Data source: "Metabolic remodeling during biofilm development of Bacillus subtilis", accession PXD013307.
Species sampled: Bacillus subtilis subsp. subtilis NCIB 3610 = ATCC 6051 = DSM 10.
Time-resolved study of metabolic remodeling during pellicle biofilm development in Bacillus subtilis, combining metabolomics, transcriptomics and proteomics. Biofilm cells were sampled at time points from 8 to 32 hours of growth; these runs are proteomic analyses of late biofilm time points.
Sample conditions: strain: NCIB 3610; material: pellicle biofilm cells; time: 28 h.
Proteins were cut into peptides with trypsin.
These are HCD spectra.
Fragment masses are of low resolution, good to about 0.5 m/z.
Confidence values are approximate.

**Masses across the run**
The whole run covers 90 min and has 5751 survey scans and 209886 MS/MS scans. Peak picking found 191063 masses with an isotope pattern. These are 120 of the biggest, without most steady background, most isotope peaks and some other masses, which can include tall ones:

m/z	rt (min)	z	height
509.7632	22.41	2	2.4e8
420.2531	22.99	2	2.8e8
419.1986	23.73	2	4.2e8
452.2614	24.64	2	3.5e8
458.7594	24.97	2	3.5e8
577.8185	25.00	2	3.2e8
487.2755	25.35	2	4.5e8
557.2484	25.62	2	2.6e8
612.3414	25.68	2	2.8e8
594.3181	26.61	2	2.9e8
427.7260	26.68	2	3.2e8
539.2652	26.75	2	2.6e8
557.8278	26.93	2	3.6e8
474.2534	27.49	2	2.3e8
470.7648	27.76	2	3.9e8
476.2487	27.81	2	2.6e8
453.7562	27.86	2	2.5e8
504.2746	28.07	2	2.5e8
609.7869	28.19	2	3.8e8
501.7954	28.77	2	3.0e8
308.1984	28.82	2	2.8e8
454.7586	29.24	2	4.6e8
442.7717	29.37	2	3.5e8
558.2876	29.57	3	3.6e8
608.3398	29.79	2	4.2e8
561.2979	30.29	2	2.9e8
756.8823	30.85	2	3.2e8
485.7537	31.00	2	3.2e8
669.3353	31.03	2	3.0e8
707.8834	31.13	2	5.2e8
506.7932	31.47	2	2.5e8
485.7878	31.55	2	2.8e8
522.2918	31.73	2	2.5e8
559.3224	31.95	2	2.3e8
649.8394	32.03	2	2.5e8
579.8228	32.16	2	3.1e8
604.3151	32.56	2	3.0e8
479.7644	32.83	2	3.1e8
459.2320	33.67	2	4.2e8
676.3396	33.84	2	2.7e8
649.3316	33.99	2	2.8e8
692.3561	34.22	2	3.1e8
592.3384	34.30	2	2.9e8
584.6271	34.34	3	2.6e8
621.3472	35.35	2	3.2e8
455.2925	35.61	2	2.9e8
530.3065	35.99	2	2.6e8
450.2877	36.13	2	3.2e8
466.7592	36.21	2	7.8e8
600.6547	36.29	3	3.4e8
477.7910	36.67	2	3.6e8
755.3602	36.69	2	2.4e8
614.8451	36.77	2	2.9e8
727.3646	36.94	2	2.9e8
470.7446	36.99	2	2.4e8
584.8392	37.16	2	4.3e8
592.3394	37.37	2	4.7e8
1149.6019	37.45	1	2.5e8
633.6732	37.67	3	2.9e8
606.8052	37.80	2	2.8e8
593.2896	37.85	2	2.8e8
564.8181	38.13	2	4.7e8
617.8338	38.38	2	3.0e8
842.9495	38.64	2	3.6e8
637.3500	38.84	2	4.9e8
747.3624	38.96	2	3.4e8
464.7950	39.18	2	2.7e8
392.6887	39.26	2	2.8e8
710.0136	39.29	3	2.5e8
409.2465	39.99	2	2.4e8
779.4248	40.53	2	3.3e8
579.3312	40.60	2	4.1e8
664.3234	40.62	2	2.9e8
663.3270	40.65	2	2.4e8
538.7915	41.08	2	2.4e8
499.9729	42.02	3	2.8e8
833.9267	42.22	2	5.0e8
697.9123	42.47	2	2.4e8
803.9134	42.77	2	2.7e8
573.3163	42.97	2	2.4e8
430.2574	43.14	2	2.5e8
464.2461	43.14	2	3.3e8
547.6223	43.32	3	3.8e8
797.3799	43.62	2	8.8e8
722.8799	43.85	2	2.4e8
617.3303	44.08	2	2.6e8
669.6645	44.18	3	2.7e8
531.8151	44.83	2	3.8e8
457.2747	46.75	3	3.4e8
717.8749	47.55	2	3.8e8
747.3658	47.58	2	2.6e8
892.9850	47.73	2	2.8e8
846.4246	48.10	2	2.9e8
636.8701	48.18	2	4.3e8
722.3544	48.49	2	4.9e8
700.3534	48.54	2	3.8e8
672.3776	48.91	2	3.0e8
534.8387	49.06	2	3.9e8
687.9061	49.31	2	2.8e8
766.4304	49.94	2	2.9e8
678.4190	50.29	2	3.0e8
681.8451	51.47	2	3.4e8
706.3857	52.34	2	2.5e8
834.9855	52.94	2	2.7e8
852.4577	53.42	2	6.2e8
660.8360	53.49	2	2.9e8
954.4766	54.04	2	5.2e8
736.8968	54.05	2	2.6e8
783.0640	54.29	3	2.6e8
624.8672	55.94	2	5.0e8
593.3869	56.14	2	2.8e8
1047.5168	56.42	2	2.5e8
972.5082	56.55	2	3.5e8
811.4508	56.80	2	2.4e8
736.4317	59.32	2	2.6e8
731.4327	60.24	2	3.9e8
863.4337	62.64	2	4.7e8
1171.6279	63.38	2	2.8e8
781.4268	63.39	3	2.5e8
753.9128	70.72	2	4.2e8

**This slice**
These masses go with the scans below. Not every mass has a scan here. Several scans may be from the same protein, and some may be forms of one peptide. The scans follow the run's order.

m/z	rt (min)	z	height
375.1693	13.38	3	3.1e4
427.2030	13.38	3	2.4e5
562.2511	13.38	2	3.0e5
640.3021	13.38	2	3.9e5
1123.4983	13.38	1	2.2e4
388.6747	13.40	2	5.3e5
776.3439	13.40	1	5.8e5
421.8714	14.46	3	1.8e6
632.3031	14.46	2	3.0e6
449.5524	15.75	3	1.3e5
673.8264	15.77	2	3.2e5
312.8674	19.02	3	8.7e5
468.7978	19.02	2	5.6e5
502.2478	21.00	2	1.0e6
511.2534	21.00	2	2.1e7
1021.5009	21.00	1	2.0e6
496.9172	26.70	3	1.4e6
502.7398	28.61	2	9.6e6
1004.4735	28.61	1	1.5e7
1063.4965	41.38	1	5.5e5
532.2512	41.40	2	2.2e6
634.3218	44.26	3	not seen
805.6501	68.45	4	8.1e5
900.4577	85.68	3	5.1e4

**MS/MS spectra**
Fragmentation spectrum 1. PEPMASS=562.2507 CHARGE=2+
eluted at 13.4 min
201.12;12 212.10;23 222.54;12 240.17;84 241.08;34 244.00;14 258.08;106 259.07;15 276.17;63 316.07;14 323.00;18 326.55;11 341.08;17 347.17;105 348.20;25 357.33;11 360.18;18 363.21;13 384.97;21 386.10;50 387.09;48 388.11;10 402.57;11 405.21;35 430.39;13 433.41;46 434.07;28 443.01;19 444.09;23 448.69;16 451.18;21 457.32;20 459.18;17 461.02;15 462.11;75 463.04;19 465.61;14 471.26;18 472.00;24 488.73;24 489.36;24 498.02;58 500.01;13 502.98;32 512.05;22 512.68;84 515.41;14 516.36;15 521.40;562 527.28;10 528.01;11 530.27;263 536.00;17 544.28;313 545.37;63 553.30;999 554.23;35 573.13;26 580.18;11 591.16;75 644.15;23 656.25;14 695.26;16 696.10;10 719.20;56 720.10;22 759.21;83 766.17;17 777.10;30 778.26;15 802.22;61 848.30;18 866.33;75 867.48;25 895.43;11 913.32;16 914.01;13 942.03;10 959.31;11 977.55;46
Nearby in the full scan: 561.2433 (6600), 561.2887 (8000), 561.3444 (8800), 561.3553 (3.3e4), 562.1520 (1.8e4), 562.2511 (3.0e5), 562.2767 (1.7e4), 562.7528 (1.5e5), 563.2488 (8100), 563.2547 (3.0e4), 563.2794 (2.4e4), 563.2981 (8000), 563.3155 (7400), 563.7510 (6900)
What each peak is: 276.17 y2, 347.17 y3, 462.11 y4, 591.16 y5, 719.20 y6, 866.33 y7, 258.08 b2, 405.21 b3, 777.10 b6, 444.09 y4-H2O, 573.13 y5-H2O, 240.17 b2-H2O, 644.15 b5-H2O, 759.21 b6-H2O, 553.30 parent-H2O^2+, 463.04 y4 M+1, 720.10 y6 M+1, 778.26 b6 M+1, 867.48 y7 M+1
Sequence: EQM[Oxidation]KEDAEK (firm, 99%)

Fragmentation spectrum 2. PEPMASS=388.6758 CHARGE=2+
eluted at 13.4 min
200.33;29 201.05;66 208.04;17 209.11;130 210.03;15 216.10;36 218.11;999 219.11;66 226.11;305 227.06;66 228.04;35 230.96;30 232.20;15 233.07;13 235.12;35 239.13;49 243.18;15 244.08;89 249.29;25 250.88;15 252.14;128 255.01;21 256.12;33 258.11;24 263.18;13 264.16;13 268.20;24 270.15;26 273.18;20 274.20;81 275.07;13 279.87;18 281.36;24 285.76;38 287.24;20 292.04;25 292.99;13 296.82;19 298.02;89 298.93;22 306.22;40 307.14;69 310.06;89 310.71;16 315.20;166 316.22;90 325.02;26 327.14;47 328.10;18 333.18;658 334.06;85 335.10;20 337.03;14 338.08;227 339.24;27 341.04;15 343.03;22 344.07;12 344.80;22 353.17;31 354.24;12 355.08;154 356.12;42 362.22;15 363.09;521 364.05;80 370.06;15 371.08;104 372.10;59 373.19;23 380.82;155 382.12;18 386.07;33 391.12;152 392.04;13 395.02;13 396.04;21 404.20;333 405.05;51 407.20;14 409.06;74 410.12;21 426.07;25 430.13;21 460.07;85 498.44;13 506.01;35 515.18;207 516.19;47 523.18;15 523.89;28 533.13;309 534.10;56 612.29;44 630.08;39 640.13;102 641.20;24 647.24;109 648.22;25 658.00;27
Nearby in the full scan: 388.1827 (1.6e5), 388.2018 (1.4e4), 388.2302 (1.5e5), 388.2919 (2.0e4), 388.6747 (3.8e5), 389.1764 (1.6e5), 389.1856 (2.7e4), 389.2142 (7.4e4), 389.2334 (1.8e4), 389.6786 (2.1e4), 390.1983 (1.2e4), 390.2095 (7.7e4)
What each peak is: 218.11 y2, 333.18 y3, 404.20 y4, 533.13 y5, 647.24 y6, 244.08 b2, 201.05 y2-NH3, 515.18 y5-H2O, 226.11 b2-H2O, 355.08 b3-H2O, 612.29 b6-H2O, 216.10 a2, 315.20 y3-H2O or y6-H2O^2+, 405.05 y4 M+1, 534.10 y5 M+1, 648.22 y6 M+1
Sequence: ENEADAK (firm, 99%)

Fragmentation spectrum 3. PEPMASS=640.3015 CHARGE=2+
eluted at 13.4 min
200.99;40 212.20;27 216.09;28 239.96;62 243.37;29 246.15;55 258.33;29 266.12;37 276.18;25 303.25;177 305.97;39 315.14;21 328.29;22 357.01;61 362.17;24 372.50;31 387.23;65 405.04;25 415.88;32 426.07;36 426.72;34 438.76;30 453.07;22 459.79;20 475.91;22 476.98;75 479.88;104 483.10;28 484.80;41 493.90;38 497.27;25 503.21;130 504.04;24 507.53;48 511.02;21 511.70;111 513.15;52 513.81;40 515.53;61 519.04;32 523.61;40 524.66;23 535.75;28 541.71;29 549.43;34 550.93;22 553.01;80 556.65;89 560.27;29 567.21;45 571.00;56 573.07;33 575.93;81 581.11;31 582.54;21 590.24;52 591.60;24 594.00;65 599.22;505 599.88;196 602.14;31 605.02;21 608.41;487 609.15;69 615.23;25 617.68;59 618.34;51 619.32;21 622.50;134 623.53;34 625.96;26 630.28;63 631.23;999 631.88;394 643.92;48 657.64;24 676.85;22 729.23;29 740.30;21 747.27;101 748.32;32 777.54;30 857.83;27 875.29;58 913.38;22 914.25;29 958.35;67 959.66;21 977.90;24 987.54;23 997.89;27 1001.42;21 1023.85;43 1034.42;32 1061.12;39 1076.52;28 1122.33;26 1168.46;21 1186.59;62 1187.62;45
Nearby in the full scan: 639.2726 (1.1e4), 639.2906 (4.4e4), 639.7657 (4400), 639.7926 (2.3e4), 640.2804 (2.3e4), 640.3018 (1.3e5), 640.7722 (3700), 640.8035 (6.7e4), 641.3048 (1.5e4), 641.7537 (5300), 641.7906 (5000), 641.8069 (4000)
Compared with scan 1, this peptide measures about 156.10 Da heavier. The peaks in common include that scan's b3. Moved by the same mass: scan 1's y3 to 503.21 (y4 here), y4 to 618.34 (y5 here), y5 to 747.27 (y6 here), y6 to 875.29 (y7 here).
What each peak is: 303.25 y2, 503.21 y4, 618.34 y5, 747.27 y6, 875.29 y7, 511.70 y8^2+, 575.93 y9^2+, 405.04 b3, 239.96 b2-H2O, 631.23 parent-H2O^2+, 504.04 y4 M+1, 619.32 y5 M+1, 748.32 y6 M+1
Sequence: EQM[Oxidation]KEDAEKR (firm, 99%)

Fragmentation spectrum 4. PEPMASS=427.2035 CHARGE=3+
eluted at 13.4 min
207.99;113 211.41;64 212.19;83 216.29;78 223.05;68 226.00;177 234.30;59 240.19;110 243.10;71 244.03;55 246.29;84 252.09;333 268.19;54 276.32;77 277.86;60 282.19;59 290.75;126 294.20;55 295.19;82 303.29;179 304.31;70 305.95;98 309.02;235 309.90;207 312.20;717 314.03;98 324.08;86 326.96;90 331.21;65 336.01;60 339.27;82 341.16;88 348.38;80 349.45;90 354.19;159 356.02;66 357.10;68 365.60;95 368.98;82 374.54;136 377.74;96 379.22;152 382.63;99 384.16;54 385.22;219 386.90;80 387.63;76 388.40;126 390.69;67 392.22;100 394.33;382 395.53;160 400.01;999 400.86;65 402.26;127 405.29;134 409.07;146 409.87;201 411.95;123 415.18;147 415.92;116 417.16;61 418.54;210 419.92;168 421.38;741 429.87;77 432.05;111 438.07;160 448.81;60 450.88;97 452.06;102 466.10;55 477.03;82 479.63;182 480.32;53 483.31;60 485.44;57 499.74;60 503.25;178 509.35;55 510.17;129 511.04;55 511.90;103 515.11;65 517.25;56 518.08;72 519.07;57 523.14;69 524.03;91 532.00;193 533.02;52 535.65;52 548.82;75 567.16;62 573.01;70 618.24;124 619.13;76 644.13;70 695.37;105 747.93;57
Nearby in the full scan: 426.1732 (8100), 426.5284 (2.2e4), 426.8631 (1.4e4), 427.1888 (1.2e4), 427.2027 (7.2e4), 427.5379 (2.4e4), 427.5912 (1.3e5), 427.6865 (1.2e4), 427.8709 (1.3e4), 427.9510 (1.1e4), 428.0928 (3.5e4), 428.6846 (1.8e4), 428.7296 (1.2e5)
The same neutral mass as scan 3, at another charge and at about the same time. Shared peaks include scan 3's b3, y2, y4, y5 and y8^2+.
What each peak is: 303.29 y2, 503.25 y4, 252.09 y4^2+, 618.24 y5, 374.54 y6^2+, 511.90 y8^2+, 405.29 b3, 240.19 b2-H2O, 421.38 parent-H2O^3+
Sequence: EQM[Oxidation]KEDAEKR (firm, 99%)

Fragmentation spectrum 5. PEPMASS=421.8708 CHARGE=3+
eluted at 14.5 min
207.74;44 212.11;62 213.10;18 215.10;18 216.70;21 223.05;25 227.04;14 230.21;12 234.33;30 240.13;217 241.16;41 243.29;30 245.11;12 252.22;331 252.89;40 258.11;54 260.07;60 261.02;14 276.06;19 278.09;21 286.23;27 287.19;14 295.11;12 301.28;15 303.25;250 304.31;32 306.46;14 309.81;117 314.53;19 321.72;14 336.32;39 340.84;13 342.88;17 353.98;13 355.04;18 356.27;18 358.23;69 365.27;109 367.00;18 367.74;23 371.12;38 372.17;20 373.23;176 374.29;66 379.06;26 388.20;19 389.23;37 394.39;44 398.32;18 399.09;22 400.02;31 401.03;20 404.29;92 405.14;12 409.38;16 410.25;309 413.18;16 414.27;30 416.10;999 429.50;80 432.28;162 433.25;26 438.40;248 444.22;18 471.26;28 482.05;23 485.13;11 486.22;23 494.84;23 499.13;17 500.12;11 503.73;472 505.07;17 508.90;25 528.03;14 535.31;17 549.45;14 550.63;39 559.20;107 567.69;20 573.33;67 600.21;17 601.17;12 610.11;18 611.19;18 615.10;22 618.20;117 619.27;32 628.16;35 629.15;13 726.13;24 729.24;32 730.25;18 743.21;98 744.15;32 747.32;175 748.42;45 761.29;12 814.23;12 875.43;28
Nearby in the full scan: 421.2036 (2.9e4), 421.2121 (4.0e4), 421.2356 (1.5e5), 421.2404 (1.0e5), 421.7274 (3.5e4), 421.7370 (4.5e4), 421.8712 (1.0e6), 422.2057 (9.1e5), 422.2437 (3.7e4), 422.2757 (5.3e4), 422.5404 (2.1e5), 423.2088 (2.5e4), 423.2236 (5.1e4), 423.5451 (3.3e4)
Relative to scan 3, the neutral mass is about 16.00 Da lighter. The peaks in common include that scan's y2, y5, y6 and y7. Shifted by that mass, divided by the ion's charge: scan 3's b3 to 389.23, y8^2+ to 503.73.
What each peak is: 303.25 y2, 432.28 y3, 252.22 y4^2+, 618.20 y5, 309.81 y5^2+, 747.32 y6, 875.43 y7, 438.40 y7^2+, 503.73 y8^2+, 258.11 b2, 389.23 b3, 286.23 y2-NH3, 414.27 y3-H2O, 365.27 y6-H2O^2+, 240.13 b2-H2O, 371.12 b3-H2O, 416.10 parent-H2O^3+, 433.25 y3 M+1, 619.27 y5 M+1, 748.42 y6 M+1
Sequence: EQMKEDAEKR (firm, 99%)

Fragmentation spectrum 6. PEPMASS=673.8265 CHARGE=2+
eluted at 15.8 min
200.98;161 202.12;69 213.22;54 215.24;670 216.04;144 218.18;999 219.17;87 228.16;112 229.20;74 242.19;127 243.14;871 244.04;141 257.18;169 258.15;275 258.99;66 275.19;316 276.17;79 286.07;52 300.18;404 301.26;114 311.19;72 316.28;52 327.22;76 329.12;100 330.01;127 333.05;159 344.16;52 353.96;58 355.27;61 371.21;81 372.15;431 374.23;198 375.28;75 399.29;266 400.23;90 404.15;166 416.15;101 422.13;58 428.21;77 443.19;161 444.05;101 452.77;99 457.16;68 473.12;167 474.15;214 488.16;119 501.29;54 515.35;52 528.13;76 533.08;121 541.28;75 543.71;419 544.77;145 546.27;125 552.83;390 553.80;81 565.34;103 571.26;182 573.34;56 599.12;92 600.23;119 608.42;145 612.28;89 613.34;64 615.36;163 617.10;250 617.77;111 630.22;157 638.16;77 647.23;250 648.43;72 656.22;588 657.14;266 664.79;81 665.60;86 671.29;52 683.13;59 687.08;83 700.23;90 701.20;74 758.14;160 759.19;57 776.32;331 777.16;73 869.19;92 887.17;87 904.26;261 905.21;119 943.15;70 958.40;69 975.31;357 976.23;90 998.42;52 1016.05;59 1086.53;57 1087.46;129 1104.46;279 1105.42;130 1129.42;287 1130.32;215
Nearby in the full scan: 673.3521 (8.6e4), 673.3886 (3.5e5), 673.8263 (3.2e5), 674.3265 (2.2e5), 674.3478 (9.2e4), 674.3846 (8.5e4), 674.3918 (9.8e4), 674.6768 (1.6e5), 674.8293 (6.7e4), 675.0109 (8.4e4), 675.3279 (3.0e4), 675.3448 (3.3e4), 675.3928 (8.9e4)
Against scan 2, this peptide measures about 570.30 Da heavier. Shared peaks include that scan's y2, y3, y4, y5 and y6.
What each peak is: 218.18 y2, 333.05 y3, 404.15 y4, 533.08 y5, 647.23 y6, 776.32 y7, 904.26 y8, 452.77 y8^2+, 975.31 y9, 488.16 y9^2+, 1104.46 y10, 552.83 y10^2+, 243.14 b2, 372.15 b3, 443.19 b4, 571.26 b5, 700.23 b6, 1129.42 b10, 630.22 y6-NH3, 958.40 y9-NH3, 1086.53 y10-H2O, 1087.46 y10-NH3, 215.24 a2, 344.16 a3, 664.79 parent-H2O^2+, 648.43 y6 M+1, 777.16 y7 M+1, 905.21 y8 M+1, 976.23 y9 M+1, 1105.42 y10 M+1, 1130.32 b10 M+1
Sequence: LEEAKENEADAK (firm, 99%)

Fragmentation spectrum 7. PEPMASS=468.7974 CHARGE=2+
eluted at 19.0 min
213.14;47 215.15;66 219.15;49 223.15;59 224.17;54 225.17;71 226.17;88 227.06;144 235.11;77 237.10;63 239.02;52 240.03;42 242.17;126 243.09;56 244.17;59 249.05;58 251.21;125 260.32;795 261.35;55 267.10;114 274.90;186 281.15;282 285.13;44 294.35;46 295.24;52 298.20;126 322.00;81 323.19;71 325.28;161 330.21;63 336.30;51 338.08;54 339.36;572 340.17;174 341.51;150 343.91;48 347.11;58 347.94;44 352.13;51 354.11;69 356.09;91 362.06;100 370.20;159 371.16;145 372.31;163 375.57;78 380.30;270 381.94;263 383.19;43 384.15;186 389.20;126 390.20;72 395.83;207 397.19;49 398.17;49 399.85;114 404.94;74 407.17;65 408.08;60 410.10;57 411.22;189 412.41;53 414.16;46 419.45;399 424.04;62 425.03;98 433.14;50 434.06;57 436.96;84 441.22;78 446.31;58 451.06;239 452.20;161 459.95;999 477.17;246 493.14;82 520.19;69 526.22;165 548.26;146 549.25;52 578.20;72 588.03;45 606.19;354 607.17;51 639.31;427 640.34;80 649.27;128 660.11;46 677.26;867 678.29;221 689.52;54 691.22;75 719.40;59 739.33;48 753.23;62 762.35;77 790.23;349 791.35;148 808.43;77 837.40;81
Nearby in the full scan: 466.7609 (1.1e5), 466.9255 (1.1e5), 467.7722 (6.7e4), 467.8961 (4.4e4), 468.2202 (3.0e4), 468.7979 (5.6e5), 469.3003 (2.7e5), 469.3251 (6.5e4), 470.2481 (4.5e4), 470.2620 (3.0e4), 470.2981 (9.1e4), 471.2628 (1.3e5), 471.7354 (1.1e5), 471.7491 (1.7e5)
What each peak is: 260.32 y2, 389.20 y3, 526.22 y4, 639.31 y5, 837.40 y6, 419.45 y6^2+, 298.20 b2, 411.22 b3, 548.26 b4, 677.26 b5, 339.36 b5^2+, 242.17 y2-H2O, 281.15 b2-NH3, 459.95 parent-H2O^2+, 412.41 b3 M+1, 549.25 b4 M+1, 640.34 y5 M+1, 678.29 b5 M+1
Sequence: VK[Butyryl]IHEIK (good, 90%)

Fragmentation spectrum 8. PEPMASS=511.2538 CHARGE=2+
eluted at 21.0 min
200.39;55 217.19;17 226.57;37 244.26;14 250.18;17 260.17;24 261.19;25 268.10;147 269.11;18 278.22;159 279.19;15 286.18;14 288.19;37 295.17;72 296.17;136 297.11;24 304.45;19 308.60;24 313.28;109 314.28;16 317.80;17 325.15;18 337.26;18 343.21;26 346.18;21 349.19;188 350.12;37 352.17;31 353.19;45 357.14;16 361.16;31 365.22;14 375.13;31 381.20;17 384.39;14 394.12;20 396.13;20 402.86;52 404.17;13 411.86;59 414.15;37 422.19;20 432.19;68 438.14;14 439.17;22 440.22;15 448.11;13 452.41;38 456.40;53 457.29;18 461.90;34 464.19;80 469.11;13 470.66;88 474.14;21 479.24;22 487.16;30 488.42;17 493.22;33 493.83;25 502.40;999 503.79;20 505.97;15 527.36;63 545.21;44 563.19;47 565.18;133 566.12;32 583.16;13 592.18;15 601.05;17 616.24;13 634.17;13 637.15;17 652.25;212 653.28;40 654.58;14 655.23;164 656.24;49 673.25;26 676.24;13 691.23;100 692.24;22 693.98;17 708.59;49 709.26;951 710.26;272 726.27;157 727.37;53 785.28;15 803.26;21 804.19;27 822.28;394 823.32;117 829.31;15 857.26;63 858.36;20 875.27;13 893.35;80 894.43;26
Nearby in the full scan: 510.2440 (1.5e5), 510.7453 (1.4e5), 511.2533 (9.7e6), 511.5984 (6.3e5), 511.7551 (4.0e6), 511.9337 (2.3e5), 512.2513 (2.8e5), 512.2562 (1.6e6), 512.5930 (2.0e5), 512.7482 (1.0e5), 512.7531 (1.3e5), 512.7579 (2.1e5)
What each peak is: 278.22 y2, 349.19 y3, 464.19 y4, 565.18 y5, 652.25 y6, 709.26 y7, 822.28 y8, 893.35 y9, 313.28 b3, 673.25 b7, 260.17 y2-H2O, 691.23 y7-H2O, 295.17 b3-H2O, 296.17 b3-NH3, 352.17 b4-H2O, 353.19 b4-NH3, 439.17 b5-H2O, 655.23 b7-H2O, 726.27 b8-H2O, 857.26 b9-H2O, 502.40 parent-H2O^2+, 350.12 y3 M+1, 566.12 y5 M+1, 653.28 y6 M+1, 710.26 y7 M+1, 823.32 y8 M+1, 894.43 y9 M+1
Sequence: QAIGSTDAMK (firm, 99%)

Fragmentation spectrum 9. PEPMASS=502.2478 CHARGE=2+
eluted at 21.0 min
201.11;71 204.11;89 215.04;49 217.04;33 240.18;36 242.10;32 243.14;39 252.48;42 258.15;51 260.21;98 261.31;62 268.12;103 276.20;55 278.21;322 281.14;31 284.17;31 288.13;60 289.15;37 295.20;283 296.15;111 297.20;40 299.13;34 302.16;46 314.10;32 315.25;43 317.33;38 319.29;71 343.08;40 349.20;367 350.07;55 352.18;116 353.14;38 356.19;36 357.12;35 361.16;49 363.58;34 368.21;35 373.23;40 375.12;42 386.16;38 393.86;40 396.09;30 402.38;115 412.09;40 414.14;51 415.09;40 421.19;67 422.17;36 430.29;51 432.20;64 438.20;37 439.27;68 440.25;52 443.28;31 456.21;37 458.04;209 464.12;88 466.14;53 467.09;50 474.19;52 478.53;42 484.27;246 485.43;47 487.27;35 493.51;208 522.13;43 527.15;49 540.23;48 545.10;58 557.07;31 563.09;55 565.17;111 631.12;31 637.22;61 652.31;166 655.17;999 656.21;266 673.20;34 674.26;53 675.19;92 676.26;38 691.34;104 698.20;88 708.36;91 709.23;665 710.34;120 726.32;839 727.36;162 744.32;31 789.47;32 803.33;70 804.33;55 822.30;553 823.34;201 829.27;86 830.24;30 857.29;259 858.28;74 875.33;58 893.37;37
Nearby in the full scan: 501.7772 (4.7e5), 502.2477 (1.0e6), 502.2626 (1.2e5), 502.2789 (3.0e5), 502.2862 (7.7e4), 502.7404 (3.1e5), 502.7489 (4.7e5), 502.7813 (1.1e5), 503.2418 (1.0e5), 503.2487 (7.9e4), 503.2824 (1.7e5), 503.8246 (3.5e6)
What each peak is: none made
Sequence: no reliable match

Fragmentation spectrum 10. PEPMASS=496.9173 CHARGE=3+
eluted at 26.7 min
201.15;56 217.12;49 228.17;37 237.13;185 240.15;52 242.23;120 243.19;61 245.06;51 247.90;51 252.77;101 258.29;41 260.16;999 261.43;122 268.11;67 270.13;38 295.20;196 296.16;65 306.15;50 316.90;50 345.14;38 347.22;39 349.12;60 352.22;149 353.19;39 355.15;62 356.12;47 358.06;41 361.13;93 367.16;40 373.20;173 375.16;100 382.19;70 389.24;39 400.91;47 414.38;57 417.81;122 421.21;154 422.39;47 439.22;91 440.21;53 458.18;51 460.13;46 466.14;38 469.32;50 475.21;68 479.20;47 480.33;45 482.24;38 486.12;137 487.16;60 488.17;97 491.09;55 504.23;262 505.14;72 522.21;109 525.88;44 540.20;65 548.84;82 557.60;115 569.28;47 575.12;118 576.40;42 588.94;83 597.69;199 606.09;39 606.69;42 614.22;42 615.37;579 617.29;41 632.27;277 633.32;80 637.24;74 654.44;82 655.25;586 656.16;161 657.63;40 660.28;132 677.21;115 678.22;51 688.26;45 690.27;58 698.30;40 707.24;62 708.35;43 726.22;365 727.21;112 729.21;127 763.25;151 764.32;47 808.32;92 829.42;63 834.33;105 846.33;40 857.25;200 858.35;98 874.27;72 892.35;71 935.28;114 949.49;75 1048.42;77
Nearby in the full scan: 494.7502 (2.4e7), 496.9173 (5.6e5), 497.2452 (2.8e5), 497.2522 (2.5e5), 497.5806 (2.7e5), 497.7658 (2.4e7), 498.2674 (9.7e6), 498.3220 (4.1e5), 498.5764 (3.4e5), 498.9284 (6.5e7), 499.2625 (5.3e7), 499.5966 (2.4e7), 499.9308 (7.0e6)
What each peak is: none made
Sequence: unidentified

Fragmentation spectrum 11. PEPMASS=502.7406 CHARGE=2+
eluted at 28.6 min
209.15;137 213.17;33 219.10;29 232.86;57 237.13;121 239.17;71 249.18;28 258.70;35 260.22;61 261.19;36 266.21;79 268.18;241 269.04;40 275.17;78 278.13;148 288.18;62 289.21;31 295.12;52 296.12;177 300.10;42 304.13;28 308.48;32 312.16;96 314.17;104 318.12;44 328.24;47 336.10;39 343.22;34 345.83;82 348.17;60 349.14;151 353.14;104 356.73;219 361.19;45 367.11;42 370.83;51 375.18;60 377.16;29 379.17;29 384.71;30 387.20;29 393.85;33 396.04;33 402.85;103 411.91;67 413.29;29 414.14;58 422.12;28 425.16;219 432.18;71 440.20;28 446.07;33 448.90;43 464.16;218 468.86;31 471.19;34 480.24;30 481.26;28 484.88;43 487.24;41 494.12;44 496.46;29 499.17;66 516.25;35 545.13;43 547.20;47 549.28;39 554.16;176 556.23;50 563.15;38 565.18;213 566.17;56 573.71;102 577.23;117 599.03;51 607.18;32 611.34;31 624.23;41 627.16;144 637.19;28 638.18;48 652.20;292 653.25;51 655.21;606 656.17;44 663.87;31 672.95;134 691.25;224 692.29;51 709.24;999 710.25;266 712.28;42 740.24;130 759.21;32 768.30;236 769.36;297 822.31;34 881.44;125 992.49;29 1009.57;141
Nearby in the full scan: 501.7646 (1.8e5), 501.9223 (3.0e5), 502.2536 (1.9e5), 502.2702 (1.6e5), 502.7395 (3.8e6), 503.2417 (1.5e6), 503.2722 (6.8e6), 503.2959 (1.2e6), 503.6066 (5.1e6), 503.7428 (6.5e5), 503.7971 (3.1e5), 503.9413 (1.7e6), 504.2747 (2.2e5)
Relative to scan 8, this peptide measures about 17.03 Da lighter. The peaks in common include scan 8's y3, y4, y5, y6, y7 and y8. Moved by the same mass: scan 8's b3 to 296.12.
What each peak is: 349.14 y3, 464.16 y4, 565.18 y5, 652.20 y6, 709.24 y7, 822.31 y8, 296.12 b3, 353.14 b4, 440.20 b5, 547.20 y5-H2O, 691.25 y7-H2O, 336.10 b4-NH3, 422.12 b5-H2O, 638.18 b7-H2O, 268.18 a3, 278.13 y2 or b3-H2O, 566.17 y5 M+1, 653.25 y6 M+1
Sequence: [Gln->pyro-Glu]-QAIGSTDAMK (firm, 99%)

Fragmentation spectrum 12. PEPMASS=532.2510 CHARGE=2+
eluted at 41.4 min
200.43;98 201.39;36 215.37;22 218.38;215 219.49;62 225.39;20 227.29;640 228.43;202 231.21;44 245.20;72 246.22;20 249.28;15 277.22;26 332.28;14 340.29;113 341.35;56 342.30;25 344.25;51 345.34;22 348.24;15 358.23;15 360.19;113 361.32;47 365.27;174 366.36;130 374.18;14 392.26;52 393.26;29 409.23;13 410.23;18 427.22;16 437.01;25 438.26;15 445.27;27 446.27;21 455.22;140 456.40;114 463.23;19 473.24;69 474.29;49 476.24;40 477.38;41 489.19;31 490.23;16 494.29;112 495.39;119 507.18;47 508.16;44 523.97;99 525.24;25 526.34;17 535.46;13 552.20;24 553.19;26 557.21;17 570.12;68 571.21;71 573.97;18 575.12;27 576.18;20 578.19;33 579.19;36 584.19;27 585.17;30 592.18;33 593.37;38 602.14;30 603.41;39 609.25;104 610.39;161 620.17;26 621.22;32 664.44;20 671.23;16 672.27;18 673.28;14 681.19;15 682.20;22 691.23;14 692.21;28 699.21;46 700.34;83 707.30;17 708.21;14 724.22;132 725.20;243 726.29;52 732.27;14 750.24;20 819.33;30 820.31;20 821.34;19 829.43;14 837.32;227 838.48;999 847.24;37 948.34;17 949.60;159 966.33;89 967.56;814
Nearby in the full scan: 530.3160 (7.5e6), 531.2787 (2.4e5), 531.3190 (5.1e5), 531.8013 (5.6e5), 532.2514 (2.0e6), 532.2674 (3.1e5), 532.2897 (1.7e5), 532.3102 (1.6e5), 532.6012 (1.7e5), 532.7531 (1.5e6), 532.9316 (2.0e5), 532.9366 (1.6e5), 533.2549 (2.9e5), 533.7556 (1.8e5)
What each peak is: 218.38 y2, 365.27 y3, 494.29 y4, 609.25 y5, 724.22 y6, 837.32 y7, 966.33 y8, 227.29 b2, 340.29 b3, 455.22 b4, 570.12 b5, 699.21 b6, 476.24 y4-H2O, 819.33 y7-H2O, 552.20 b5-H2O
Sequence: PELDDEFAK (firm, 99%)

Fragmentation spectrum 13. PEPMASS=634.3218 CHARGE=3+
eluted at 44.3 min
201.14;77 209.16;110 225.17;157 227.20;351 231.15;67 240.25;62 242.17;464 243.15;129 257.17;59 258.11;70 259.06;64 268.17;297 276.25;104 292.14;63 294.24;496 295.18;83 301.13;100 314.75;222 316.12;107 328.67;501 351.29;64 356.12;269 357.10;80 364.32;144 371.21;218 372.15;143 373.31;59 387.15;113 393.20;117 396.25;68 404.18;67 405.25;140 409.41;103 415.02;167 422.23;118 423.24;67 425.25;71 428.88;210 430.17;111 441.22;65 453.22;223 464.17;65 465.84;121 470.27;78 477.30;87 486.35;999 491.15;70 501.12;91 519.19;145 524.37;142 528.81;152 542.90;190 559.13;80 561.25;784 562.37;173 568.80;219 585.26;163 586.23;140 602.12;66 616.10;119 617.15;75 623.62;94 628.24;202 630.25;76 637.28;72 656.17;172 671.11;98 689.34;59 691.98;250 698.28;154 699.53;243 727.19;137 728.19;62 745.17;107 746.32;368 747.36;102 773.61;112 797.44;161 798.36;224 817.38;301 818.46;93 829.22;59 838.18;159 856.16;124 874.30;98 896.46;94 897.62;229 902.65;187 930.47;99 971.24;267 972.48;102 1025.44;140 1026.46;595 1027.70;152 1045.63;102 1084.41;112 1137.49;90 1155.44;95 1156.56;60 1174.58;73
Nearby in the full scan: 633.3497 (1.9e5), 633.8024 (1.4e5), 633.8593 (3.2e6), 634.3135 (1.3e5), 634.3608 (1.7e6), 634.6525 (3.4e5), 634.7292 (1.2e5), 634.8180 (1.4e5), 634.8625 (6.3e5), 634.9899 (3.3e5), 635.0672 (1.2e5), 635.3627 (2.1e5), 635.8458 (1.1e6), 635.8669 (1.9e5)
What each peak is: 294.24 y2, 393.20 y3, 464.17 y4, 561.25 y5, 689.34 y6, 746.32 y7, 817.38 y8, 409.41 y8^2+, 930.47 y9, 465.84 y9^2+, 1045.63 y10, 1174.58 y11, 623.62 y12^2+, 691.98 y13^2+, 773.61 y14^2+, 559.13 y15^3+, 902.65 y16^2+, 602.12 y16^3+, 227.20 b2, 356.12 b3, 519.19 b4, 656.17 b5, 328.67 b5^2+, 727.19 b6, 364.32 b6^2+, 856.16 b7, 428.88 b7^2+, 971.24 b8, 486.35 b8^2+, 1084.41 b9, 542.90 b9^2+, 1155.44 b10, 501.12 b4-H2O, 477.30 b8-H2O^2+, 491.15 a4, 838.18 y15^2+ or b7-H2O, 357.10 b3 M+1, 562.37 y5 M+1, 728.19 b6 M+1, 747.36 y7 M+1, 818.46 y8 M+1
Sequence: PEEYHAEDLAGKPAVFK (firm, 99%)

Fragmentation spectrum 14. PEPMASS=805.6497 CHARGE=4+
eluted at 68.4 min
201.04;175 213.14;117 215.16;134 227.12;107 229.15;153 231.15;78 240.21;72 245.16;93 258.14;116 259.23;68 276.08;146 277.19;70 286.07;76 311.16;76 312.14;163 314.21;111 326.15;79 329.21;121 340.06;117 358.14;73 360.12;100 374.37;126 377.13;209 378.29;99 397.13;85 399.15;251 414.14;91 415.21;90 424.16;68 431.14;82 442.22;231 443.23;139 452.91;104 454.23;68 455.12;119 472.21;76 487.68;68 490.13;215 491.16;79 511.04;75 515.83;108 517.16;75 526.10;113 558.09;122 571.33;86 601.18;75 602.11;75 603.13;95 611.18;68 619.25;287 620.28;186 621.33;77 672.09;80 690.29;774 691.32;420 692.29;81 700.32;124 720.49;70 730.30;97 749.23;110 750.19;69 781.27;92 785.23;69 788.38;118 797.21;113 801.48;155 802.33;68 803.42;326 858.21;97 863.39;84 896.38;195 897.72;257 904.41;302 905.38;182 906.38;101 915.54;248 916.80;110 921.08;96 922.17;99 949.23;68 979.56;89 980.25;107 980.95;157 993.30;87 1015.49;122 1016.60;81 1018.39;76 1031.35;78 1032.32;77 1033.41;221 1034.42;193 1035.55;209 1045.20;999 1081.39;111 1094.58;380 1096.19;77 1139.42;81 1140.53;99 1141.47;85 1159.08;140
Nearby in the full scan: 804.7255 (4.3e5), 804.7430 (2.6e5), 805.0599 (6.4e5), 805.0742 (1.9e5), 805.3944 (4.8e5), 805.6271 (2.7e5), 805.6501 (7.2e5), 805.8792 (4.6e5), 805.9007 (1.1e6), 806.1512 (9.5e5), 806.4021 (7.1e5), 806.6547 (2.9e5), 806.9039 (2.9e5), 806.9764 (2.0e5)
What each peak is: 276.08 y2, 377.13 y3, 490.13 y4, 619.25 y5, 690.29 y6, 803.42 y7, 904.41 y8, 1033.41 y9, 517.16 y9^2+, 329.21 b3, 442.22 b4, 896.38 b8, 1140.53 b10, 915.54 b16^2+, 360.12 y3-NH3, 472.21 y4-H2O, 601.18 y5-H2O, 1015.49 y9-H2O, 311.16 b3-H2O, 424.16 b4-H2O, 1035.55 b18-H2O^2+, 491.16 y4 M+1, 691.32 y6 M+1, 905.38 y8 M+1, 1016.60 y9-H2O M+1, 1141.47 b10 M+1
Sequence: AKELPELDDEFAKDIDEEVETLAELTEK (firm, 98%)

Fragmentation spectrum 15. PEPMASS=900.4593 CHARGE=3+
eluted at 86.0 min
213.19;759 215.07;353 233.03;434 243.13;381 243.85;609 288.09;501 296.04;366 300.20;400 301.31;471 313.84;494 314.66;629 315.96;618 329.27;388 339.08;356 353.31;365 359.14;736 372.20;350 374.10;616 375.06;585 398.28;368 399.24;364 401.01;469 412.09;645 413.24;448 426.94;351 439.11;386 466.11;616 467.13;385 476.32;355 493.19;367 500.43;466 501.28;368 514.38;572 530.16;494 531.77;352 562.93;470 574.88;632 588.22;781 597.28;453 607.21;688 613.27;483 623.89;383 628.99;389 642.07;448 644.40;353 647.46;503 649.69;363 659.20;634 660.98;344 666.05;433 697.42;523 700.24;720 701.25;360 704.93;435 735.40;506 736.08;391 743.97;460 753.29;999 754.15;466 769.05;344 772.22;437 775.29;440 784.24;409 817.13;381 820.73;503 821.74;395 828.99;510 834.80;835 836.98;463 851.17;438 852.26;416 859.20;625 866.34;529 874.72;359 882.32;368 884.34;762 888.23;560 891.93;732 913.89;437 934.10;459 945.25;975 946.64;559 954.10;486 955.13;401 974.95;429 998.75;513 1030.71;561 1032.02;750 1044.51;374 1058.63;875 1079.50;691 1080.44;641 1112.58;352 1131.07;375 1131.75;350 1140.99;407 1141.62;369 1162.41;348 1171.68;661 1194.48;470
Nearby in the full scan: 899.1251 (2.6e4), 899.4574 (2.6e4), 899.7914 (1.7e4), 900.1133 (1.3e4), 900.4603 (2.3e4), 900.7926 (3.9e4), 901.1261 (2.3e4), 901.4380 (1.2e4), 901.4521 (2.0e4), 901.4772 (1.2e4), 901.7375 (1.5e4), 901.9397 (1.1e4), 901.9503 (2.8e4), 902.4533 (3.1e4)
What each peak is: none made
Sequence: unassigned

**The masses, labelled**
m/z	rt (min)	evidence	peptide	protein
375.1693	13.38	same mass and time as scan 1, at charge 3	EQM[Oxidation]KEDAEK	tig
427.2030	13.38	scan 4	EQM[Oxidation]KEDAEKR	tig
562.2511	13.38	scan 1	EQM[Oxidation]KEDAEK	tig
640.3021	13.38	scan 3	EQM[Oxidation]KEDAEKR	tig
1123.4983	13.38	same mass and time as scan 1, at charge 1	EQM[Oxidation]KEDAEK	tig
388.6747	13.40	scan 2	ENEADAK	tig
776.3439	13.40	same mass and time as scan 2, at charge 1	ENEADAK	tig
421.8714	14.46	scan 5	EQMKEDAEKR	tig
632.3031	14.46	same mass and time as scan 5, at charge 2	EQMKEDAEKR	tig
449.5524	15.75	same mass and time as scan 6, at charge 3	LEEAKENEADAK	tig
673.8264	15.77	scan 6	LEEAKENEADAK	tig
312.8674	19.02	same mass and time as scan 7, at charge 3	VK[Butyryl]IHEIK	tig
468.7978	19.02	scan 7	VK[Butyryl]IHEIK	tig
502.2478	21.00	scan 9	unlabelled	-
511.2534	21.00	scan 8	QAIGSTDAMK	tig
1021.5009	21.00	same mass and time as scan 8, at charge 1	QAIGSTDAMK	tig
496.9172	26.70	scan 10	unlabelled	-
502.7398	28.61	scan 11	[Gln->pyro-Glu]-QAIGSTDAMK	tig
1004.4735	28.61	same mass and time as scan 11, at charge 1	[Gln->pyro-Glu]-QAIGSTDAMK	tig
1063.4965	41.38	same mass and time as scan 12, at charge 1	PELDDEFAK	tig
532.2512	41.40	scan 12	PELDDEFAK	tig
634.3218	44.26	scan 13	PEEYHAEDLAGKPAVFK	tig
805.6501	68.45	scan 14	AKELPELDDEFAKDIDEEVETLAELTEK	tig
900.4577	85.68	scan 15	unlabelled	-

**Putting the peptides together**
- Scans 1, 2, 3, 4, 5, 6, 7, 8, 11, 12, 13 and 14: 9 peptides of Trigger factor (tig, P80698). These scans cover residues 220-271, 276-287, 347-356 and 399-408 of its 424 residues.